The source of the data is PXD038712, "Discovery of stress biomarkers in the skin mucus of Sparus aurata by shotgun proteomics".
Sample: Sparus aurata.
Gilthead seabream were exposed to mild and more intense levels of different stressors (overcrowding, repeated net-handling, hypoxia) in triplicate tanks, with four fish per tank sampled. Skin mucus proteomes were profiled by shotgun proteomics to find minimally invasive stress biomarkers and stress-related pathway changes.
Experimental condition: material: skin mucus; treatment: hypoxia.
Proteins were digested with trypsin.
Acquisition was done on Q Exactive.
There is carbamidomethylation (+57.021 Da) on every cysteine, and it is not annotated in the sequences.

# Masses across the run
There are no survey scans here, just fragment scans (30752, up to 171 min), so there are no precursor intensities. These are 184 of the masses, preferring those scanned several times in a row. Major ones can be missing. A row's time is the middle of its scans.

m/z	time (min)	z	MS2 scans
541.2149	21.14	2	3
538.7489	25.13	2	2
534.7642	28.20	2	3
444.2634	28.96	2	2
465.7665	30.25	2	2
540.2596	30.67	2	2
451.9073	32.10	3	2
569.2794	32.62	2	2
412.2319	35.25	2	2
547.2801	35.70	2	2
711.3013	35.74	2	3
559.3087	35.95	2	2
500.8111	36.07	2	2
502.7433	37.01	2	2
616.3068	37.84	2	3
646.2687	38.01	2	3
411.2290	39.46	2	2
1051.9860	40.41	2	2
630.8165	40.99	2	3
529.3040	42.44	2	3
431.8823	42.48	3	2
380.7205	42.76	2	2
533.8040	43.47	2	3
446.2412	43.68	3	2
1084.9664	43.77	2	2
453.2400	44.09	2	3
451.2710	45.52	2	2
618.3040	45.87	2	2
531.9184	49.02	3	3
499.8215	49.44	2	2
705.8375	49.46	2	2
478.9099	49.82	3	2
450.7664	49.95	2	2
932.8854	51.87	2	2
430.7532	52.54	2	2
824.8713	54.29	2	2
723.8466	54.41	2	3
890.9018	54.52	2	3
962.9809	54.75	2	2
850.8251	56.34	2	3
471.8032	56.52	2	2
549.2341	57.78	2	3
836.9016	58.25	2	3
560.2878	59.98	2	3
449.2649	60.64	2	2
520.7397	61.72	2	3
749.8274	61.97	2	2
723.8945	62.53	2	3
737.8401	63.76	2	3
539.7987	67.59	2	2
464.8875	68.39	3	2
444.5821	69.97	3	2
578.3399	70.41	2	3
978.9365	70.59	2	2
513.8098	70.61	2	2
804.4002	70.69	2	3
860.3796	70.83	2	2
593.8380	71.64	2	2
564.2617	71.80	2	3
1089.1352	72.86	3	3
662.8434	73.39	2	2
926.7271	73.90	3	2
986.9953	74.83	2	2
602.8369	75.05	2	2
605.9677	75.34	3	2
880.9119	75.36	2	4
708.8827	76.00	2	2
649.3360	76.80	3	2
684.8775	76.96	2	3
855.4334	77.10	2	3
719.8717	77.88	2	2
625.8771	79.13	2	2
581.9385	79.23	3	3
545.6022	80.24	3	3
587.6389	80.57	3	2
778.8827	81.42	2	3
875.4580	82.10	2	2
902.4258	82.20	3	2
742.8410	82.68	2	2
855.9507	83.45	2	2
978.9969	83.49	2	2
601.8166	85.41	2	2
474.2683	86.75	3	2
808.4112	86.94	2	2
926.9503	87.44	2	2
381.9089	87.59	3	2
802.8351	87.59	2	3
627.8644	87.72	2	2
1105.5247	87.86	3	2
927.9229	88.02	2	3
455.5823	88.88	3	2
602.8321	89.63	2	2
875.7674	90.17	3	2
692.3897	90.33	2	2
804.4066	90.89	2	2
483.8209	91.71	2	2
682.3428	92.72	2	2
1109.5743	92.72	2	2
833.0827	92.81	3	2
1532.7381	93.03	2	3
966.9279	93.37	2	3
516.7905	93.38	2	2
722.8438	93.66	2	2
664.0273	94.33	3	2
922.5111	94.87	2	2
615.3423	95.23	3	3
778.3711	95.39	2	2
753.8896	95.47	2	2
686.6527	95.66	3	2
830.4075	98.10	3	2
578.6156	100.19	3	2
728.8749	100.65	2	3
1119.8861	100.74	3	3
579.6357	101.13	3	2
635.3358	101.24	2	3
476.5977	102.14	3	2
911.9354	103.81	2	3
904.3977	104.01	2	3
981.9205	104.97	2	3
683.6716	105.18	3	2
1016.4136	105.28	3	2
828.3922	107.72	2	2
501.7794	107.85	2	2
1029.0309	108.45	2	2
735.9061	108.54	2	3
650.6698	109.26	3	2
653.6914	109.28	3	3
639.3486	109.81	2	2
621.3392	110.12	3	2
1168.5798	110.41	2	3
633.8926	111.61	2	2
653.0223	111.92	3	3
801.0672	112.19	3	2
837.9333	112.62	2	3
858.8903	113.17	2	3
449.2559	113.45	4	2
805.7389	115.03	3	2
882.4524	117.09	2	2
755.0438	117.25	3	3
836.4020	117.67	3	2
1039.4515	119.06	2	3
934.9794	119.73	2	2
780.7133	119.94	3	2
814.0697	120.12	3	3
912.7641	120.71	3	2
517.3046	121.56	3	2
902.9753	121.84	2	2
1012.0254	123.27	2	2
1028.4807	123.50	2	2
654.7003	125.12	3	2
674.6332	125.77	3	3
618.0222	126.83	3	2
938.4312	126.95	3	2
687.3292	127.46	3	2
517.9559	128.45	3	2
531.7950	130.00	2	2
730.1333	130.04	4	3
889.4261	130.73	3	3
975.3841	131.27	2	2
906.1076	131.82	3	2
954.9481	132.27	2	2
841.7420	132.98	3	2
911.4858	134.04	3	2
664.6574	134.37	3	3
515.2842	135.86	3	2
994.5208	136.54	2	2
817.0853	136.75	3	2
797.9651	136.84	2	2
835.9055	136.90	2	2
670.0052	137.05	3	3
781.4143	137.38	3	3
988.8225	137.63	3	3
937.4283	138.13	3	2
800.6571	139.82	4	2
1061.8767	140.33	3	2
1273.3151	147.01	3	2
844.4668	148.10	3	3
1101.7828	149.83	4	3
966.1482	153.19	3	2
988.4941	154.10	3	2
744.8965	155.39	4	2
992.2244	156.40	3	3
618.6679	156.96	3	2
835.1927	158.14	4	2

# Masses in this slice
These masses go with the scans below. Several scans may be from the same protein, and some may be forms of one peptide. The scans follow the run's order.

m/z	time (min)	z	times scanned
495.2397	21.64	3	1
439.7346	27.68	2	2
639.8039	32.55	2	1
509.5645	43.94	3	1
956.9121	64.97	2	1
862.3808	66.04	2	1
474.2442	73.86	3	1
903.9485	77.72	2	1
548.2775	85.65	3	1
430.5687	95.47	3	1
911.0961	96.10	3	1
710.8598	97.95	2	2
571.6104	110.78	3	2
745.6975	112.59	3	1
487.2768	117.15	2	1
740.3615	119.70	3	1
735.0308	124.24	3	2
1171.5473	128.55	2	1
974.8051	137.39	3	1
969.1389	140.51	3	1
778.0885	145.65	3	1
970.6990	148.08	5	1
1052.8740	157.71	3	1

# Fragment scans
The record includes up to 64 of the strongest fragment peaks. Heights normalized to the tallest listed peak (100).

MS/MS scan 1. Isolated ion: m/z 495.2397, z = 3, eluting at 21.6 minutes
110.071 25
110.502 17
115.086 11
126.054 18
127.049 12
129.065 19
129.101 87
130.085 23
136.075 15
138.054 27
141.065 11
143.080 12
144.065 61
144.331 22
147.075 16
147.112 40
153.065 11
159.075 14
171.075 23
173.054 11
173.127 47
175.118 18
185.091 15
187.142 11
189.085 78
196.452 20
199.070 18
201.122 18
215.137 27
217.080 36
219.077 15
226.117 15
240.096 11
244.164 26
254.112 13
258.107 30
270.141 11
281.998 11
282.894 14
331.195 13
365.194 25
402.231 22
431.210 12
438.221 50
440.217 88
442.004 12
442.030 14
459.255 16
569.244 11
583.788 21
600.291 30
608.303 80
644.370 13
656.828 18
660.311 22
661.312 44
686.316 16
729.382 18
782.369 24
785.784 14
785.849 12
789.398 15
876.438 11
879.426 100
Top candidate: DTTSSLPADHQSPK - high
From: AIG1-type G domain-containing protein (LOC115581333, A0A671UDH9)
Assignments:
- y1, 147.112
- y2, 244.164
- y3, 331.195
- y4, 459.255
- y7, 782.369
- y8, 879.426
- y8^2+, 440.217
- y11^2+, 583.788
- b2, 217.080
- y1-H2O, 129.101
- y1-NH3, 130.085
- y8-H2O^2+, 431.210
- b2-H2O, 199.070
- a2, 189.085
- imm H, 110.071

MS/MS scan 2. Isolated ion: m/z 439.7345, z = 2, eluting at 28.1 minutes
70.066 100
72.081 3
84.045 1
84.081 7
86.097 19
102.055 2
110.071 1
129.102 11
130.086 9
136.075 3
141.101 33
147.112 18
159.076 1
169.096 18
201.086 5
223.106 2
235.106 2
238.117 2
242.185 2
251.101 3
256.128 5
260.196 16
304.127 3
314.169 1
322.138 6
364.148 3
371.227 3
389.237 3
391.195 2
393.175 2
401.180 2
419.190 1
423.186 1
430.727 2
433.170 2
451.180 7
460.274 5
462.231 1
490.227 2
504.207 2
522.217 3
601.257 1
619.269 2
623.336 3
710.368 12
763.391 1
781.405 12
Top candidate: PASYAEIK - high
From: Glyceraldehyde-3-phosphate dehydrogenase (GAPDHS, A0A671WFH9)
Assignments:
- y1, 147.112
- y2, 260.196
- y3, 389.237
- y4, 460.274
- y5, 623.336
- y6, 710.368
- y7, 781.405
- b2, 169.096
- b3, 256.128
- b4, 419.190
- b5, 490.227
- b6, 619.269
- y1-H2O, 129.102
- y1-NH3, 130.086
- y2-H2O, 242.185
- y3-H2O, 371.227
- y7-H2O, 763.391
- b3-H2O, 238.117
- b4-H2O, 401.180
- b6-H2O, 601.257
- a2, 141.101
- a4, 391.195
- a5, 462.231
- precursor-H2O^2+, 430.727
- int(AS), 159.076
- int(AE), 201.086
- int(SY-CO), 223.106
- int(YA), 235.106
- int(SY), 251.101
- int(ASY-H2O), 304.127
- int(AEI), 314.169
- int(ASY), 322.138
- int(YAE), 364.148
- int(ASYA), 393.175
- int(SYAE), 451.180
- imm P, 70.066
- imm E-H2O, 84.045
- imm K-NH3, 84.081
- imm L/I, 86.097
- imm E, 102.055
- imm Y, 136.075

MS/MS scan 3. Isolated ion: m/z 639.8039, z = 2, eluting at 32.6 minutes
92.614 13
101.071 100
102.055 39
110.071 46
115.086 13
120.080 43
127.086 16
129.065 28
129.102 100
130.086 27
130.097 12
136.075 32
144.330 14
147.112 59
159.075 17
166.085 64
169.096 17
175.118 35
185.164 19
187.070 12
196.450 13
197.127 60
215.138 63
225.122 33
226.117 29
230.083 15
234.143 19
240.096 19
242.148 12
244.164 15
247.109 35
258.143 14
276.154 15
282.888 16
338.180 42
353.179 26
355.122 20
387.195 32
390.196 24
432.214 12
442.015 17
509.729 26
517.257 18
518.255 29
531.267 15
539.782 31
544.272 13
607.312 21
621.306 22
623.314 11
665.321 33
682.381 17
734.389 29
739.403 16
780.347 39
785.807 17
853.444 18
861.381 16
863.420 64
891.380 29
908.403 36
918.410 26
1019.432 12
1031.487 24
Top candidate: ELQQDFQNEK - high
From: DNA primase (PRIM1, A0A671VRI4)
Assignments:
- y1, 147.112
- y2, 276.154
- y3, 390.196
- y4, 518.255
- y5, 665.321
- y6, 780.347
- y7, 908.403
- y1-H2O, 129.102
- y1-NH3, 130.086
- y2-H2O, 258.143
- y7-NH3, 891.380
- y8-NH3, 1019.432
- y8-H2O^2+, 509.729
- b2-H2O, 225.122
- b3-H2O, 353.179
- a1, 102.055
- a2, 215.138
- imm Q, 101.071
- imm F, 120.080

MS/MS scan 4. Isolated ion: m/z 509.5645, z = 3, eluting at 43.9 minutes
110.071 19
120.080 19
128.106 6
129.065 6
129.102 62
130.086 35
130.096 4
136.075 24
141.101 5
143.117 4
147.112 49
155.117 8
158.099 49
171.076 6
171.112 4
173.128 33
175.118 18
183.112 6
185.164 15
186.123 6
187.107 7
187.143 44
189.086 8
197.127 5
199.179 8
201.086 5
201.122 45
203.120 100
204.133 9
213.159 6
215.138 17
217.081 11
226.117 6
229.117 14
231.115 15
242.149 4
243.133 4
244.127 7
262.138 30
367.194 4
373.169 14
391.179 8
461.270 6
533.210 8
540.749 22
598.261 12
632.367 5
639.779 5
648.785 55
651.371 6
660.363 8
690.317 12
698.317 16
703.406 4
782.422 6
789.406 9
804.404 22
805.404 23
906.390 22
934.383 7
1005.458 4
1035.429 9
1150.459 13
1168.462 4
Top candidate: MVTDAERFADEDK - high
From: Endoplasmic reticulum chaperone BIP (HSPA5, A0A671V0X6)
Assignments:
- y1, 147.112
- y2, 262.138
- y3, 391.179
- y9^2+, 540.749
- y10^2+, 598.261
- y11^2+, 648.785
- y12^2+, 698.317
- b2, 231.115
- y1-H2O, 129.102
- y1-NH3, 130.086
- y2-H2O, 244.127
- y3-H2O, 373.169
- y11-H2O^2+, 639.779
- a2, 203.120
- imm F, 120.080

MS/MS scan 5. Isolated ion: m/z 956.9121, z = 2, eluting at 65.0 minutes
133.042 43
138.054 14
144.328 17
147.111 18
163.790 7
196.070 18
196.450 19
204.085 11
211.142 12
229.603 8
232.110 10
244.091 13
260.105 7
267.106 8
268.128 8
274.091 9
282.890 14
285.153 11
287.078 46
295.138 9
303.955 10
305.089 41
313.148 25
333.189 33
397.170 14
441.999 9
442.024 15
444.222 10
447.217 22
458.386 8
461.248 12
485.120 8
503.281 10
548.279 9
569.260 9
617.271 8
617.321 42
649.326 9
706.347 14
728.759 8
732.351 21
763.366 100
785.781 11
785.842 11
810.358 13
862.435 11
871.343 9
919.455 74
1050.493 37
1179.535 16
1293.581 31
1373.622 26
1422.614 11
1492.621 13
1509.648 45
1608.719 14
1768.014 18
Top candidate: GSCVSENEMGVGGTSQWK - high
From: Protein transport protein SEC23 (SEC23B, A0A671TXD4)
Assignments:
- y1, 147.111
- y2, 333.189
- y3, 461.248
- y4, 548.279
- y5, 649.326
- y6, 706.347
- y7, 763.366
- y8, 862.435
- y9, 919.455
- y10, 1050.493
- y11, 1179.535
- y12, 1293.581
- y13, 1422.614
- y14, 1509.648
- y15, 1608.719
- b3, 305.089
- y3-NH3, 444.222
- y14-NH3, 1492.621
- b3-H2O, 287.078
- int(CV-CO), 232.110
- int(EN), 244.091
- int(CV), 260.105
- imm C(cam), 133.042

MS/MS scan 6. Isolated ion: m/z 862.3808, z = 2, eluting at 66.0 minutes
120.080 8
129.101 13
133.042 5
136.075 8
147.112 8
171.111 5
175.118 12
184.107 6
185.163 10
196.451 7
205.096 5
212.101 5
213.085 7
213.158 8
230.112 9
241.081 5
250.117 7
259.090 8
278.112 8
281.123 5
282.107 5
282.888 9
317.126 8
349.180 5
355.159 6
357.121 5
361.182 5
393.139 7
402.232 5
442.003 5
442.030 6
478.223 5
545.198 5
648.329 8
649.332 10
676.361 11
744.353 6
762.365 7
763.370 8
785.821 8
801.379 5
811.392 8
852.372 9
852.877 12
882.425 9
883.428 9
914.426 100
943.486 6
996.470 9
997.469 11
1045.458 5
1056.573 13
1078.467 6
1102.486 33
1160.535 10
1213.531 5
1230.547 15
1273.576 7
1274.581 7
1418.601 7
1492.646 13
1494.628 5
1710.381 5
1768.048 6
Top candidate: GFTGMQGMP(+15.99)GPAGASGER - medium / GFTGMQGM(+15.99)PGPAGASGER - very low
The site of the modification is ambiguous.
From: Collagen, type I, alpha 1b (COL1A1, A0A671YFV1)
Assignments under the best match:
- y1, 175.118
- y3, 361.182
- y8, 744.353
- y9, 801.379
- y10, 914.426
- y11, 1045.458
- y12, 1102.486
- y13, 1230.547
- y15, 1418.601
- b2, 205.096
- y13-NH3, 1213.531
- int(GMQ), 317.126
- imm F, 120.080
Another precursor seems to contribute: QTSMNYNAYGLESSR, 2+, precursor 860.88. Ions: b2 230.112, y3 349.180, y4 478.223, y6 648.329, y7 811.392, y8 882.425, y9 996.470, y11 1273.576

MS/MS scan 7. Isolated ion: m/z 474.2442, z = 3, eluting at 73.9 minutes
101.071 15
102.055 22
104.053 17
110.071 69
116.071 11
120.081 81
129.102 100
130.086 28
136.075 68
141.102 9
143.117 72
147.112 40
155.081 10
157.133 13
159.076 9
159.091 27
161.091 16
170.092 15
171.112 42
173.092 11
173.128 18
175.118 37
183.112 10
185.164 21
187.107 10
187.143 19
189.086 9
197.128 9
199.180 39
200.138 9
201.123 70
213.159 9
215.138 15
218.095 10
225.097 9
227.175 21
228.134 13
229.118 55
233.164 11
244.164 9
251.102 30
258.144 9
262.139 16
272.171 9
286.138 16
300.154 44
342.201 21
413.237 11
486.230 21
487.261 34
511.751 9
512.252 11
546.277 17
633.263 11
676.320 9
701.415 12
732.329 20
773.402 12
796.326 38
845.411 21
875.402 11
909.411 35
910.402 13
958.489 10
Top candidate: VADLLLYM(+15.99)HSKD - high
From: Glyceraldehyde-3-phosphate dehydrogenase (GAPDHS, A0A671WFH9)
Assignments:
- y2, 262.139
- y4, 486.230
- y5, 633.263
- y6, 796.326
- y7, 909.411
- y8^2+, 511.751
- b2, 171.112
- b3, 286.138
- y6-CH4SO, 732.329
- y7-CH4SO, 845.411
- y8-CH4SO, 958.489
- a2, 143.117
- a3, 258.144
- int(ADL), 300.154
- int(DLL), 342.201
- int(ADLL), 413.237
- imm M, 104.053
- imm H, 110.071
- imm Y, 136.075
- y8^2+ iso1, 512.252

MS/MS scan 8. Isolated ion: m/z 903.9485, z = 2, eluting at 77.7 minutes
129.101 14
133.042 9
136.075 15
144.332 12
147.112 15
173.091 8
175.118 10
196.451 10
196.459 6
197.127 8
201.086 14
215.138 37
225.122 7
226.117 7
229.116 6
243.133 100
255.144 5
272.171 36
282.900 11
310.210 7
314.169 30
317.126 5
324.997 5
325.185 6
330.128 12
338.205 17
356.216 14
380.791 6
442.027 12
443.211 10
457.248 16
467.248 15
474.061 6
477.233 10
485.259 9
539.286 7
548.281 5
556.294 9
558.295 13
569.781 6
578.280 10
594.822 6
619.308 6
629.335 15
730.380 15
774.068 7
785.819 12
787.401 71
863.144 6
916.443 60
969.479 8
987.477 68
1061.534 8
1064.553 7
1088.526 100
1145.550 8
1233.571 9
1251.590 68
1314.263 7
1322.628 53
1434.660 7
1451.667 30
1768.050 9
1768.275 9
Top candidate: ELLEAYTAEGTATGQPR - high
From: chitinase (LOC115585718, A0A671UV04)
Assignments:
- y1, 175.118
- y2, 272.171
- y4, 457.248
- y5, 558.295
- y6, 629.335
- y7, 730.380
- y8, 787.401
- y9, 916.443
- y10, 987.477
- y11, 1088.526
- y12, 1251.590
- y13, 1322.628
- y14, 1451.667
- b2, 243.133
- b3, 356.216
- b4, 485.259
- b5, 556.294
- y2-NH3, 255.144
- y10-H2O, 969.479
- y12-H2O, 1233.571
- b2-H2O, 225.122
- b3-H2O, 338.205
- b4-H2O, 467.248
- a2, 215.138
- int(TA), 173.091
- int(EA), 201.086
- int(QP), 226.117
- int(LEA), 314.169
- int(LEAY), 477.233
- imm Y, 136.075

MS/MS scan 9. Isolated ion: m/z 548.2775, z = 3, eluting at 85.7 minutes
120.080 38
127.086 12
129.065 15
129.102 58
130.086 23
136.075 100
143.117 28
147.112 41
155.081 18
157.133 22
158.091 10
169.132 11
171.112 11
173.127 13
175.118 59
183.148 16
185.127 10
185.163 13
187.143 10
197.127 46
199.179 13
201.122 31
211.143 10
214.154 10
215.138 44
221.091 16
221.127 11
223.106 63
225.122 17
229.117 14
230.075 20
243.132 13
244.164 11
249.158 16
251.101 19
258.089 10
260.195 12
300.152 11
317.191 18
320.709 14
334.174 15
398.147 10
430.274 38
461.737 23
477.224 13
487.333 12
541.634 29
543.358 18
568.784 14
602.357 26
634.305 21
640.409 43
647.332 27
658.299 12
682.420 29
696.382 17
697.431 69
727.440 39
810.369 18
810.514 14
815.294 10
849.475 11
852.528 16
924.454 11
Top candidate: NDSPCGTTIGPILAAR - high
From: Aspartyl aminopeptidase (DNPEP, A0A671YVA6)
Assignments:
- y1, 175.118
- y3, 317.191
- y4, 430.274
- y5, 543.358
- y6, 640.409
- y6^2+, 320.709
- y7, 697.431
- y8, 810.514
- b2, 230.075
- y1-NH3, 158.091
- b8-H2O, 815.294

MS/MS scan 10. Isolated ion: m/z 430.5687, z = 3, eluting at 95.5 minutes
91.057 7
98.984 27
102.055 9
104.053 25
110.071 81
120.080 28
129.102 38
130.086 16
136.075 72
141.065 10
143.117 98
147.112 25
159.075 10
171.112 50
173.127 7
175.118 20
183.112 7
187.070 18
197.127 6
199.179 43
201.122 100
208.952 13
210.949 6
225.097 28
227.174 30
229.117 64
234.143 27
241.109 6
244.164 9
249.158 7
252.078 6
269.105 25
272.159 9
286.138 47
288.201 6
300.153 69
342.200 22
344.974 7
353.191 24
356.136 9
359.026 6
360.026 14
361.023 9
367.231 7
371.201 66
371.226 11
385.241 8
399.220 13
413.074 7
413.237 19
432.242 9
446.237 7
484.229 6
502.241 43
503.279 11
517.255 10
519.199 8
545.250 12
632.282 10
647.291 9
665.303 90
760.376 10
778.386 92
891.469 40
Compared with scan 7, the neutral mass is about 131.03 Da lighter. Shared peaks include that scan's b2 and b3. Moved by the same mass, divided by the ion's charge: that scan's y5 to 502.241 (y4 here), y6 to 665.303 (y5 here), y7 to 778.386 (y6 here), y8^2+ to 446.237 (y7^2+ here).
Top candidate: VADLLLYMHSK - high
From: Glyceraldehyde-3-phosphate dehydrogenase (GAPDHS, A0A671WFH9)
Assignments:
- y1, 147.112
- y2, 234.143
- y3, 371.201
- y4, 502.241
- y5, 665.303
- y6, 778.386
- y7, 891.469
- y7^2+, 446.237
- b2, 171.112
- b3, 286.138
- b4, 399.220
- y1-H2O, 129.102
- y1-NH3, 130.086
- y3-H2O, 353.191
- y4-H2O, 484.229
- y5-H2O, 647.291
- y6-H2O, 760.376
- a2, 143.117
- a4, 371.226
- int(AD-CO), 159.075
- int(AD), 187.070
- int(LL-CO), 199.179
- int(DL-CO), 201.122
- int(HS), 225.097
- int(LL), 227.174
- int(DL), 229.117
- int(MH-CO), 241.109
- int(MH), 269.105
- int(ADL), 300.153
- int(DLL), 342.200
- int(MHS), 356.136
- int(ADLL), 413.237
- int(YMHS), 519.199
- int(LYMH), 545.250
- imm M, 104.053
- imm H, 110.071
- imm Y, 136.075

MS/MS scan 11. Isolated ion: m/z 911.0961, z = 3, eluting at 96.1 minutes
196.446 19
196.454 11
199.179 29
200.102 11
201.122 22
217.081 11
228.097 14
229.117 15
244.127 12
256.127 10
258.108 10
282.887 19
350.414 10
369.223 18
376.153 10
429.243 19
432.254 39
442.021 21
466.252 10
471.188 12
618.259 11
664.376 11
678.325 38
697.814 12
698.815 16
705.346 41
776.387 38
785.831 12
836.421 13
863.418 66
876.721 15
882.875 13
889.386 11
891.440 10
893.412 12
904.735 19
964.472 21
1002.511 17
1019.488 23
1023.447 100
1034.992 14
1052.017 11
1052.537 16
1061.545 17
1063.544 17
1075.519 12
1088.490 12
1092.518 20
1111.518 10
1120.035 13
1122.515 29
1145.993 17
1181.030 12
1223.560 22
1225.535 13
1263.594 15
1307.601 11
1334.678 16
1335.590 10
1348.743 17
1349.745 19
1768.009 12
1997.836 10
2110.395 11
Top candidate: ESSAQLPHLWNSSATVCSASADGTVR - fairly high
From: Si:ch73-142c19.1 (fbxw12, A0A671VUY4)
Assignments:
- y4, 432.254
- y7, 705.346
- y8, 776.387
- y9, 863.418
- y10, 1023.447
- y11, 1122.515
- y12, 1223.560
- b2, 217.081
- b11, 1263.594

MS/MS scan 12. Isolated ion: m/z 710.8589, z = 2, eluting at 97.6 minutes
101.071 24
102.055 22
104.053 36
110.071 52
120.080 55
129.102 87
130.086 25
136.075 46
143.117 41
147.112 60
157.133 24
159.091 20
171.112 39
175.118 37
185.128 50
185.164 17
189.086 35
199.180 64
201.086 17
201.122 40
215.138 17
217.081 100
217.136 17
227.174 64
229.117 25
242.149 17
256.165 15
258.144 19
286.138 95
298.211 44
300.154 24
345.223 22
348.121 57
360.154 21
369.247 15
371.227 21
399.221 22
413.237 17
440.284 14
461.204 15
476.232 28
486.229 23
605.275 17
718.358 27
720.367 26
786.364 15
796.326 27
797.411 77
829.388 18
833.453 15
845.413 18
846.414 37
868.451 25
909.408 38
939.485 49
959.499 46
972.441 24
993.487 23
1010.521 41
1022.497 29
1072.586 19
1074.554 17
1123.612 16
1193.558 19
Top candidate: SEMLLQLEAEEK isolated at M+1 - fairly high
From: Envoplakin a (evpla, A0A671YGU6)
Assignments:
- y1, 147.112
- y4, 476.232
- y5, 605.275
- y6, 718.358
- y7, 846.414
- y8, 959.499
- y9, 1072.586
- b2, 217.081
- b3, 348.121
- b4, 461.204
- y1-H2O, 129.102
- y1-NH3, 130.086
- y2-H2O, 258.144
- y7-NH3, 829.388
- a2, 189.086
- imm Q, 101.071
- imm E, 102.055
- imm M, 104.053
Another precursor seems to contribute: VADLLLYM(+15.99)HSKD, 2+, precursor 710.86. Ions: b2 171.112, b3 286.138, b4 399.221, y4 486.229, y6 796.326, y7 909.408, y8 1022.497

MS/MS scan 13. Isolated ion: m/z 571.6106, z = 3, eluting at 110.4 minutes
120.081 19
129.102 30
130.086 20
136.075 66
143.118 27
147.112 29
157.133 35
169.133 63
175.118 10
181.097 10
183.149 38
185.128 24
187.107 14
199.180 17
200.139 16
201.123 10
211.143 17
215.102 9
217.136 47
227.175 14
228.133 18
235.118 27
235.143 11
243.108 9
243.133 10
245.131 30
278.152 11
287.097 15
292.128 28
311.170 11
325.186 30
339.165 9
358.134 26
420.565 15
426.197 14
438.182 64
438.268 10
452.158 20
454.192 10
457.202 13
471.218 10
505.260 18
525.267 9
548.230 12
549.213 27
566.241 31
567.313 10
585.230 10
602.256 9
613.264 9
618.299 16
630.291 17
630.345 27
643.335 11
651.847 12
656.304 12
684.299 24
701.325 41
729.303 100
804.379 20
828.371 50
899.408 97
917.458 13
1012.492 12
Top candidate: LMVDGNAIAVYQCMK - high
From: Glyceraldehyde-3-phosphate dehydrogenase (GAPDHS, A0A671WFH9)
Assignments:
- y1, 147.112
- y2, 278.152
- y3, 438.182
- y4, 566.241
- y5, 729.303
- y6, 828.371
- y7, 899.408
- y8, 1012.492
- b2, 245.131
- b6, 630.291
- b7, 701.325
- y1-H2O, 129.102
- y1-NH3, 130.086
- y4-H2O, 548.230
- y4-NH3, 549.213
- b6-NH3, 613.264
- b7-NH3, 684.299
- a2, 217.136
- int(AI-CO), 157.133
- int(AI), 185.128
- int(VD-CO), 187.107
- int(VD), 215.102
- int(GNA), 243.108
- int(DGN), 287.097
- int(YQ), 292.128
- int(DGNA), 358.134
- int(YQC), 452.158
- imm Y, 136.075

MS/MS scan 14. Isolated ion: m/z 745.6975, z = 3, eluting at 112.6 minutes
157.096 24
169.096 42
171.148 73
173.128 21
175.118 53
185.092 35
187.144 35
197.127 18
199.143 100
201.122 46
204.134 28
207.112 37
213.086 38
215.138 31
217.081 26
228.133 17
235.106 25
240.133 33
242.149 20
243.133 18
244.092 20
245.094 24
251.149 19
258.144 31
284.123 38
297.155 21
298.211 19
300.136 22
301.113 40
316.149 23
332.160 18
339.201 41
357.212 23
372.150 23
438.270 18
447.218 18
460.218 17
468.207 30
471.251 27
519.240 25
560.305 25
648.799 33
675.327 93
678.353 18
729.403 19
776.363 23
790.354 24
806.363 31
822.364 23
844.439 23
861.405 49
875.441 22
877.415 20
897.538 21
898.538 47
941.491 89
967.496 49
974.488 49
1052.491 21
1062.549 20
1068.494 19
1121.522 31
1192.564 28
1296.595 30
Top candidate: VVVSAPSPDAPM(+15.99)FVM(+15.99)GVNEEK - medium / VVVSAP(+15.99)SPDAPMFVM(+15.99)GVNEEK - very low
The site of the modification is ambiguous.
From: Glyceraldehyde-3-phosphate dehydrogenase (GAPDHS, A0A671WFH9)
Assignments under the best match:
- y4, 519.240
- y6, 675.327
- y7, 822.364
- y9, 1068.494
- b2, 199.143
- b3, 298.211
- y2-H2O, 258.144
- b5-H2O, 438.270
- a2, 171.148

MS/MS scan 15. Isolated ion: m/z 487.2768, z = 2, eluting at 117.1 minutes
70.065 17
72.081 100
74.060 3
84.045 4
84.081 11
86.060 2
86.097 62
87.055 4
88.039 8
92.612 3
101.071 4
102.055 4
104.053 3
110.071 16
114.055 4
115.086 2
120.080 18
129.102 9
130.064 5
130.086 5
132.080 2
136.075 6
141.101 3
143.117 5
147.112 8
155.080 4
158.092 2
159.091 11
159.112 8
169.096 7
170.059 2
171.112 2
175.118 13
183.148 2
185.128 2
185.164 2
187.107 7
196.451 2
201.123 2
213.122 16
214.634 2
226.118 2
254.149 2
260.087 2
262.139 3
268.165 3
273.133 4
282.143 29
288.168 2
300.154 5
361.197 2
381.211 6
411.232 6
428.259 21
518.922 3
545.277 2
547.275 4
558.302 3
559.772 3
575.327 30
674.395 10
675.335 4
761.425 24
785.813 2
Top candidate: (+42.01)-AVSVFPGVR - high
From: Histone-arginine methyltransferase CARM1 (CARM1, A0A671UKE5)
Assignments:
- y1, 175.118
- y4, 428.259
- y4^2+, 214.634
- y5, 575.327
- y5^2+, 288.168
- y6, 674.395
- y7, 761.425
- b1, 114.055
- b2, 213.122
- b3, 300.154
- y1-NH3, 158.092
- y4-NH3, 411.232
- y5-NH3, 558.302
- b3-H2O, 282.143
- b4-H2O, 381.211
- a1, 86.060
- a2, 185.128
- int(PG), 155.080
- int(VS-CO), 159.112
- int(VS-H2O), 169.096
- int(VS), 187.107
- int(PGV), 254.149
- imm P, 70.065
- imm V, 72.081
- imm F, 120.080

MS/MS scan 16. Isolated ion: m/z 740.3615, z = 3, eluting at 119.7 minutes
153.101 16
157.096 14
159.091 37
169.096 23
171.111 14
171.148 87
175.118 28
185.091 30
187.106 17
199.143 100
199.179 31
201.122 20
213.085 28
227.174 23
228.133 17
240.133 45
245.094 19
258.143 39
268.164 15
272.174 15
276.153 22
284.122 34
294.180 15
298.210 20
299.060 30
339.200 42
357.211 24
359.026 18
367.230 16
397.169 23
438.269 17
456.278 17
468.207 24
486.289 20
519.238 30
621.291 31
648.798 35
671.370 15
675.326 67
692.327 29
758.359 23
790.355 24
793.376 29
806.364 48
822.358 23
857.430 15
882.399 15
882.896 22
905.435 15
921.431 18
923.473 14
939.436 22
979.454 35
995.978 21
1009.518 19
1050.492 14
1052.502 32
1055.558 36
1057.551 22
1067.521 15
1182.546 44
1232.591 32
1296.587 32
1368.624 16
Top candidate: VVVSAPSPDAPM(+15.99)FVMGVNEEK - high
From: Glyceraldehyde-3-phosphate dehydrogenase (GAPDHS, A0A671WFH9)
Assignments:
- y2, 276.153
- y4, 519.238
- y6, 675.326
- y7, 806.364
- y8, 905.435
- y9, 1052.502
- y11, 1296.587
- y11^2+, 648.798
- y14^2+, 790.355
- y16^2+, 882.399
- b2, 199.143
- b3, 298.210
- b5, 456.278
- b10, 923.473
- y2-H2O, 258.143
- y11-CH4SO, 1232.591
- y14-CH4SO^2+, 758.359
- b4-H2O, 367.230
- b5-H2O, 438.269
- a2, 171.148
- int(PDA), 284.122
- int(VVSA), 357.211
- int(PSPD), 397.169
- int(PSPDA), 468.207
- y16^2+ iso1, 882.896

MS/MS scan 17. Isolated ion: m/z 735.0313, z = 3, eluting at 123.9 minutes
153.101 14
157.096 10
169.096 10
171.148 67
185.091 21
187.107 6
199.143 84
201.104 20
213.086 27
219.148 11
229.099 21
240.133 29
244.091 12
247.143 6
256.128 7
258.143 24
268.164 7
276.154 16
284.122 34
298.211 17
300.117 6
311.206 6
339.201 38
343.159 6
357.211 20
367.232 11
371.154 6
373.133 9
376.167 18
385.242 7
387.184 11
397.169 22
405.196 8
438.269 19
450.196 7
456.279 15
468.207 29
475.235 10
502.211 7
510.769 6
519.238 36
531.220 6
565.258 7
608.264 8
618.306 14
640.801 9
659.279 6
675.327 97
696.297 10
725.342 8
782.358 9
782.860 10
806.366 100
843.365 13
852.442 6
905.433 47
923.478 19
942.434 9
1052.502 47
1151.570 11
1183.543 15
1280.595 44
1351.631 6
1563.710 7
Against scan 16, the neutral mass is about 15.99 Da lighter. The peaks in common include that scan's b5, b10, y2, y4, y6, y7, y8 and y9. Shifted by that mass, divided by the ion's charge: that scan's y11 to 1280.595, y11^2+ to 640.801, y14^2+ to 782.358.
Top candidate: VVVSAPSPDAPMFVMGVNEEK - high
From: Glyceraldehyde-3-phosphate dehydrogenase (GAPDHS, A0A671WFH9)
Assignments:
- y2, 276.154
- y3, 405.196
- y4, 519.238
- y5, 618.306
- y6, 675.327
- y7, 806.366
- y8, 905.433
- y9, 1052.502
- y10, 1183.543
- y11, 1280.595
- y11^2+, 640.801
- y12, 1351.631
- y14, 1563.710
- y14^2+, 782.358
- b2, 199.143
- b3, 298.211
- b4, 385.242
- b5, 456.279
- b9, 852.442
- b10, 923.478
- b12, 1151.570
- y2-H2O, 258.143
- y3-H2O, 387.184
- y4-NH3, 502.211
- b4-H2O, 367.232
- b5-H2O, 438.269
- a2, 171.148
- int(GV), 157.096
- int(AP), 169.096
- int(PS), 185.091
- int(VS), 187.107
- int(PM-CO), 201.104
- int(PD), 213.086
- int(FV-CO), 219.148
- int(PM), 229.099
- int(NE), 244.091
- int(FV), 247.143
- int(SAP), 256.128
- int(PDA), 284.122
- int(SPD), 300.117
- int(VNE), 343.159
- int(VVSA), 357.211
- int(SPDA), 371.154
- int(NEE), 373.133
- int(PMF), 376.167
- int(PSPD), 397.169
- int(PSPDA), 468.207
- int(PMFV), 475.235
- int(PSPDAP), 565.258
- int(PDAPMF), 659.279
- y14^2+ iso1, 782.860

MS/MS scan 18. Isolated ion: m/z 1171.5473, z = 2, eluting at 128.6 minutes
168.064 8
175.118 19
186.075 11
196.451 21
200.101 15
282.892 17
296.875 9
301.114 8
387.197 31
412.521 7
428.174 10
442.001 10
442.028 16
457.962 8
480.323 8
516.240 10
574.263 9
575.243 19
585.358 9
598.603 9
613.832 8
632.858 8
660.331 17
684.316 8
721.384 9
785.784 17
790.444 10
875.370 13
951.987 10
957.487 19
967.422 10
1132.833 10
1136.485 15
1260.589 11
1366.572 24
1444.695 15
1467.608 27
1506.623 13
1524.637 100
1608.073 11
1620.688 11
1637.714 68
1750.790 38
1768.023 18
Top candidate: SSVGNFILGTTEFNTEEEPDR - high
From: AIG1-type G domain-containing protein (LOC115581333, A0A671UDH9)
Assignments:
- y1, 175.118
- y3, 387.197
- y4, 516.240
- y7, 875.370
- y9, 1136.485
- y11, 1366.572
- y12, 1467.608
- y13, 1524.637
- y14, 1637.714
- y15, 1750.790
- y13-H2O, 1506.623
- y14-NH3, 1620.688
- b5-NH3, 428.174
- b6-H2O, 574.263
- b6-NH3, 575.243

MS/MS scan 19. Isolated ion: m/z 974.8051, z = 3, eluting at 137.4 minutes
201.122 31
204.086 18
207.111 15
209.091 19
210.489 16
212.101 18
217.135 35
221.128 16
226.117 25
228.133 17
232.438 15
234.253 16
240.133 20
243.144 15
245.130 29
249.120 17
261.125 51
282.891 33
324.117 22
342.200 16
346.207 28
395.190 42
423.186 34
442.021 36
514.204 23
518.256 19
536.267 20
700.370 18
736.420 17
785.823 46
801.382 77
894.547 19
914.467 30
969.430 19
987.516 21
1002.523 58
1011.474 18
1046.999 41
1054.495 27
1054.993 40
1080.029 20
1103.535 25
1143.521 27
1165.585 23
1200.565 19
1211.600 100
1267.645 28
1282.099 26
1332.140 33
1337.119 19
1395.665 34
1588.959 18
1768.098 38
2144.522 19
Top candidate: LMVDGNAIAVYQCM(+15.99)KPAEIPWGDAGAK isolated at M+1 - medium
From: Glyceraldehyde-3-phosphate dehydrogenase (GAPDHS, A0A671WFH9), if the peptide is right
Assignments:
- y4, 346.207
- y6, 518.256
- y8, 801.382
- y9, 914.467
- y12, 1211.600
- y19^2+, 1054.495
- b2, 245.130
- y2-NH3, 201.122
- a2, 217.135
- y19^2+ iso1, 1054.993

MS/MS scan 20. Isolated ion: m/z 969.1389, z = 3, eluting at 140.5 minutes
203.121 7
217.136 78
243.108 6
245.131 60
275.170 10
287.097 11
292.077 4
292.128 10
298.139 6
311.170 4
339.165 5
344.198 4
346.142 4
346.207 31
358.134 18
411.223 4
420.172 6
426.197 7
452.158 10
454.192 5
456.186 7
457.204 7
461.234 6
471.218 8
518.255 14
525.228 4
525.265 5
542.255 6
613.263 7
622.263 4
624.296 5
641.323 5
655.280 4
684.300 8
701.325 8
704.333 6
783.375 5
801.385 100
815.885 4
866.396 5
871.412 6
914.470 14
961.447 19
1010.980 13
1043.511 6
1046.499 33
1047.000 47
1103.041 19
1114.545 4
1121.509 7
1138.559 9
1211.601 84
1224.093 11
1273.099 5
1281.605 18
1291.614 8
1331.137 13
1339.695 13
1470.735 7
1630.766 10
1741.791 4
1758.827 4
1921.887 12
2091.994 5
Against scan 13, the neutral mass is about 1192.58 Da heavier. Shared peaks include scan 13's b2 and b7. Moved by the same mass: that scan's y1 to 1339.695 (y13 here), y2 to 1470.735 (y14 here), y3 to 1630.766 (y15 here), y4 to 1758.827 (y16 here), y5 to 1921.887 (y17 here).
Top candidate: LMVDGNAIAVYQCMKPAEIPWGDAGAK - high
From: Glyceraldehyde-3-phosphate dehydrogenase (GAPDHS, A0A671WFH9)
Assignments:
- y3, 275.170
- y4, 346.207
- y5, 461.234
- y6, 518.255
- y7, 704.333
- y8, 801.385
- y9, 914.470
- y10, 1043.511
- y11, 1114.545
- y12, 1211.601
- y13, 1339.695
- y14, 1470.735
- y15, 1630.766
- y15^2+, 815.885
- y16, 1758.827
- y17, 1921.887
- y17^2+, 961.447
- y18^2+, 1010.980
- y19, 2091.994
- y19^2+, 1046.499
- y20^2+, 1103.041
- y21^2+, 1138.559
- y23^2+, 1224.093
- y24^2+, 1281.605
- y25^2+, 1331.137
- b2, 245.131
- b3, 344.198
- b7, 701.325
- y8-H2O, 783.375
- y16-NH3, 1741.791
- y24-NH3^2+, 1273.099
- b6-NH3, 613.263
- b7-NH3, 684.300
- a2, 217.136
- int(GNA), 243.108
- int(DGN), 287.097
- int(CM), 292.077
- int(YQ), 292.128
- int(PAE), 298.139
- int(MVD), 346.142
- int(DGNA), 358.134
- int(PAEI), 411.223
- int(CMK), 420.172
- int(YQC), 452.158
- int(PWGD), 456.186
- y19^2+ iso1, 1047.000

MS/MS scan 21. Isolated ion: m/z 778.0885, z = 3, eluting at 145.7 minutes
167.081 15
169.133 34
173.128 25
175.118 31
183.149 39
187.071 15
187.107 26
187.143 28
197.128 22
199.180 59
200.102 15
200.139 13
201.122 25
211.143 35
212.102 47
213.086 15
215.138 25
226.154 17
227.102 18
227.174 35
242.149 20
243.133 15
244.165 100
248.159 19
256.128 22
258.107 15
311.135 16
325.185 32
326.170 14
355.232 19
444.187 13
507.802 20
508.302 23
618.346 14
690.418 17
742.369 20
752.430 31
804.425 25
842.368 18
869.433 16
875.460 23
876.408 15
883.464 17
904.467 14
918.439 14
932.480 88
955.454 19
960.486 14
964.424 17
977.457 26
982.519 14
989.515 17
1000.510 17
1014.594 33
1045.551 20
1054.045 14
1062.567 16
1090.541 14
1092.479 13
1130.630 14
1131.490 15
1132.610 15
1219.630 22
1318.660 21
Top candidate: VSSISPGSATLLSSIGAWEQITK - fairly high
From: Ubiquinone biosynthesis monooxygenase COQ6, mitochondrial (COQ6, A0A671UFV2)
Assignments:
- y2, 248.159
- y5, 618.346
- y6, 804.425
- y7, 875.460
- y8, 932.480
- y10, 1132.610
- y11, 1219.630
- b2, 187.107
- b3-H2O, 256.128
- b10-H2O, 869.433
- b11-H2O, 982.519
- int(IGA), 242.149
- int(WEQ), 444.187

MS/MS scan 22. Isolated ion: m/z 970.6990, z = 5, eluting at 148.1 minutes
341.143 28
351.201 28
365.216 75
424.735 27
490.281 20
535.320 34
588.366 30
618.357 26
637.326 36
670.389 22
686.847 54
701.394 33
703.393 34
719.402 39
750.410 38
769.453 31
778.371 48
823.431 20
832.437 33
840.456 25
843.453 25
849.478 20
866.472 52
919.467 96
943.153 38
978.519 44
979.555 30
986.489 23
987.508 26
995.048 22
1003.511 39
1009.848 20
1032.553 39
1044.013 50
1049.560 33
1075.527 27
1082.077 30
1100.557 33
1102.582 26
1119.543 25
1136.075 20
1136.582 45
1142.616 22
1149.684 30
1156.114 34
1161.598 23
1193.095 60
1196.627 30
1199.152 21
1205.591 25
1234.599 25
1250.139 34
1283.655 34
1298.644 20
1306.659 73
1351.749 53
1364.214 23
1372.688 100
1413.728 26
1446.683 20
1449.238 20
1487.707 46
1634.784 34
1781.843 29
Top candidate: no reliable match

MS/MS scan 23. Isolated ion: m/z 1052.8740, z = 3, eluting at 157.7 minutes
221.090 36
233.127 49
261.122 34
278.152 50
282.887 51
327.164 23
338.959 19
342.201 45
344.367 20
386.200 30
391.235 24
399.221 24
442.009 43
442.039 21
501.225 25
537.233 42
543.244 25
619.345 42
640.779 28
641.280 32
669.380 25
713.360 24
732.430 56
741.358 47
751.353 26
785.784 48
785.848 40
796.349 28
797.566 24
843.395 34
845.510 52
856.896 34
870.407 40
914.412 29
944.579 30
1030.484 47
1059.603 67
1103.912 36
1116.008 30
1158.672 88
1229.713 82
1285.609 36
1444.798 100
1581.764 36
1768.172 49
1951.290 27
Top candidate: YGIPYFETSAANGQNVSQAVDVLLDLIMK - fairly high
From: small monomeric GTPase (RAB27A, A0A671YNP7)
Assignments:
- y2, 278.152
- y3, 391.235
- y5, 619.345
- y6, 732.430
- y7, 845.510
- y8, 944.579
- y9, 1059.603
- y10, 1158.672
- y11, 1229.713
- y13, 1444.798
- b2, 221.090
- b6, 741.358
- b7, 870.407
- y2-NH3, 261.122
- a6, 713.360
- int(LLD), 342.201
- int(VSQA), 386.200
- int(PYFE), 537.233

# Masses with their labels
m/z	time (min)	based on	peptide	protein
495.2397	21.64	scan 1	DTTSSLPADHQSPK	AIG1-type G domain-containing protein (A0A671UDH9)
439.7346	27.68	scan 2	PASYAEIK	GAPDHS
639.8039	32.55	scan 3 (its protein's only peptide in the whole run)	ELQQDFQNEK	PRIM1 (rests on one peptide)
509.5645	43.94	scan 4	MVTDAERFADEDK	HSPA5
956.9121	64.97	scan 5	GSCVSENEMGVGGTSQWK	SEC23B
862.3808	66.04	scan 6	GFTGMQGMP(+15.99)GPAGASGER (site uncertain)	COL1A1
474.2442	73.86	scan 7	VADLLLYM(+15.99)HSKD	GAPDHS
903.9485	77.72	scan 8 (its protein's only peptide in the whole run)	ELLEAYTAEGTATGQPR	chitinase (A0A671UV04) (rests on one peptide)
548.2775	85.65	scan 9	NDSPCGTTIGPILAAR	DNPEP
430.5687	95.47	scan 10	VADLLLYMHSK	GAPDHS
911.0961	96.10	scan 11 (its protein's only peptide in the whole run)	ESSAQLPHLWNSSATVCSASADGTVR	fbxw12 (rests on one peptide)
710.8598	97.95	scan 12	SEMLLQLEAEEK isolated at M+1	evpla
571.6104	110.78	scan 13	LMVDGNAIAVYQCMK	GAPDHS
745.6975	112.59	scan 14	VVVSAPSPDAPM(+15.99)FVM(+15.99)GVNEEK (site uncertain)	GAPDHS
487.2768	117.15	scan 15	(+42.01)-AVSVFPGVR	CARM1
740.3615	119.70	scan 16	VVVSAPSPDAPM(+15.99)FVMGVNEEK	GAPDHS
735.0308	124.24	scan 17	VVVSAPSPDAPMFVMGVNEEK	GAPDHS
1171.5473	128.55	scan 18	SSVGNFILGTTEFNTEEEPDR	AIG1-type G domain-containing protein (A0A671UDH9)
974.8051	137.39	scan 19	LMVDGNAIAVYQCM(+15.99)KPAEIPWGDAGAK isolated at M+1 (uncertain)	GAPDHS, if the peptide is right
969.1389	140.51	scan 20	LMVDGNAIAVYQCMKPAEIPWGDAGAK	GAPDHS
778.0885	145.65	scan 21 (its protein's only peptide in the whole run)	VSSISPGSATLLSSIGAWEQITK	COQ6 (rests on one peptide)
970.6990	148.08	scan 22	not assigned	-
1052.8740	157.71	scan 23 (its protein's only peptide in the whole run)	YGIPYFETSAANGQNVSQAVDVLLDLIMK	RAB27A (rests on one peptide)

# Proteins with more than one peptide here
- Scans 1 and 18: 2 peptides of AIG1-type G domain-containing protein (LOC115581333, A0A671UDH9). These scans cover residues 17-37 and 187-200 of its 1178 residues.
- Scans 2, 7, 10, 13, 14, 16, 17 and 20: 6 peptides of Glyceraldehyde-3-phosphate dehydrogenase (GAPDHS, A0A671WFH9). These scans cover residues 66-92, 118-138, 252-259 and 324-335 of its 335 residues. Scan 19 may belong here too.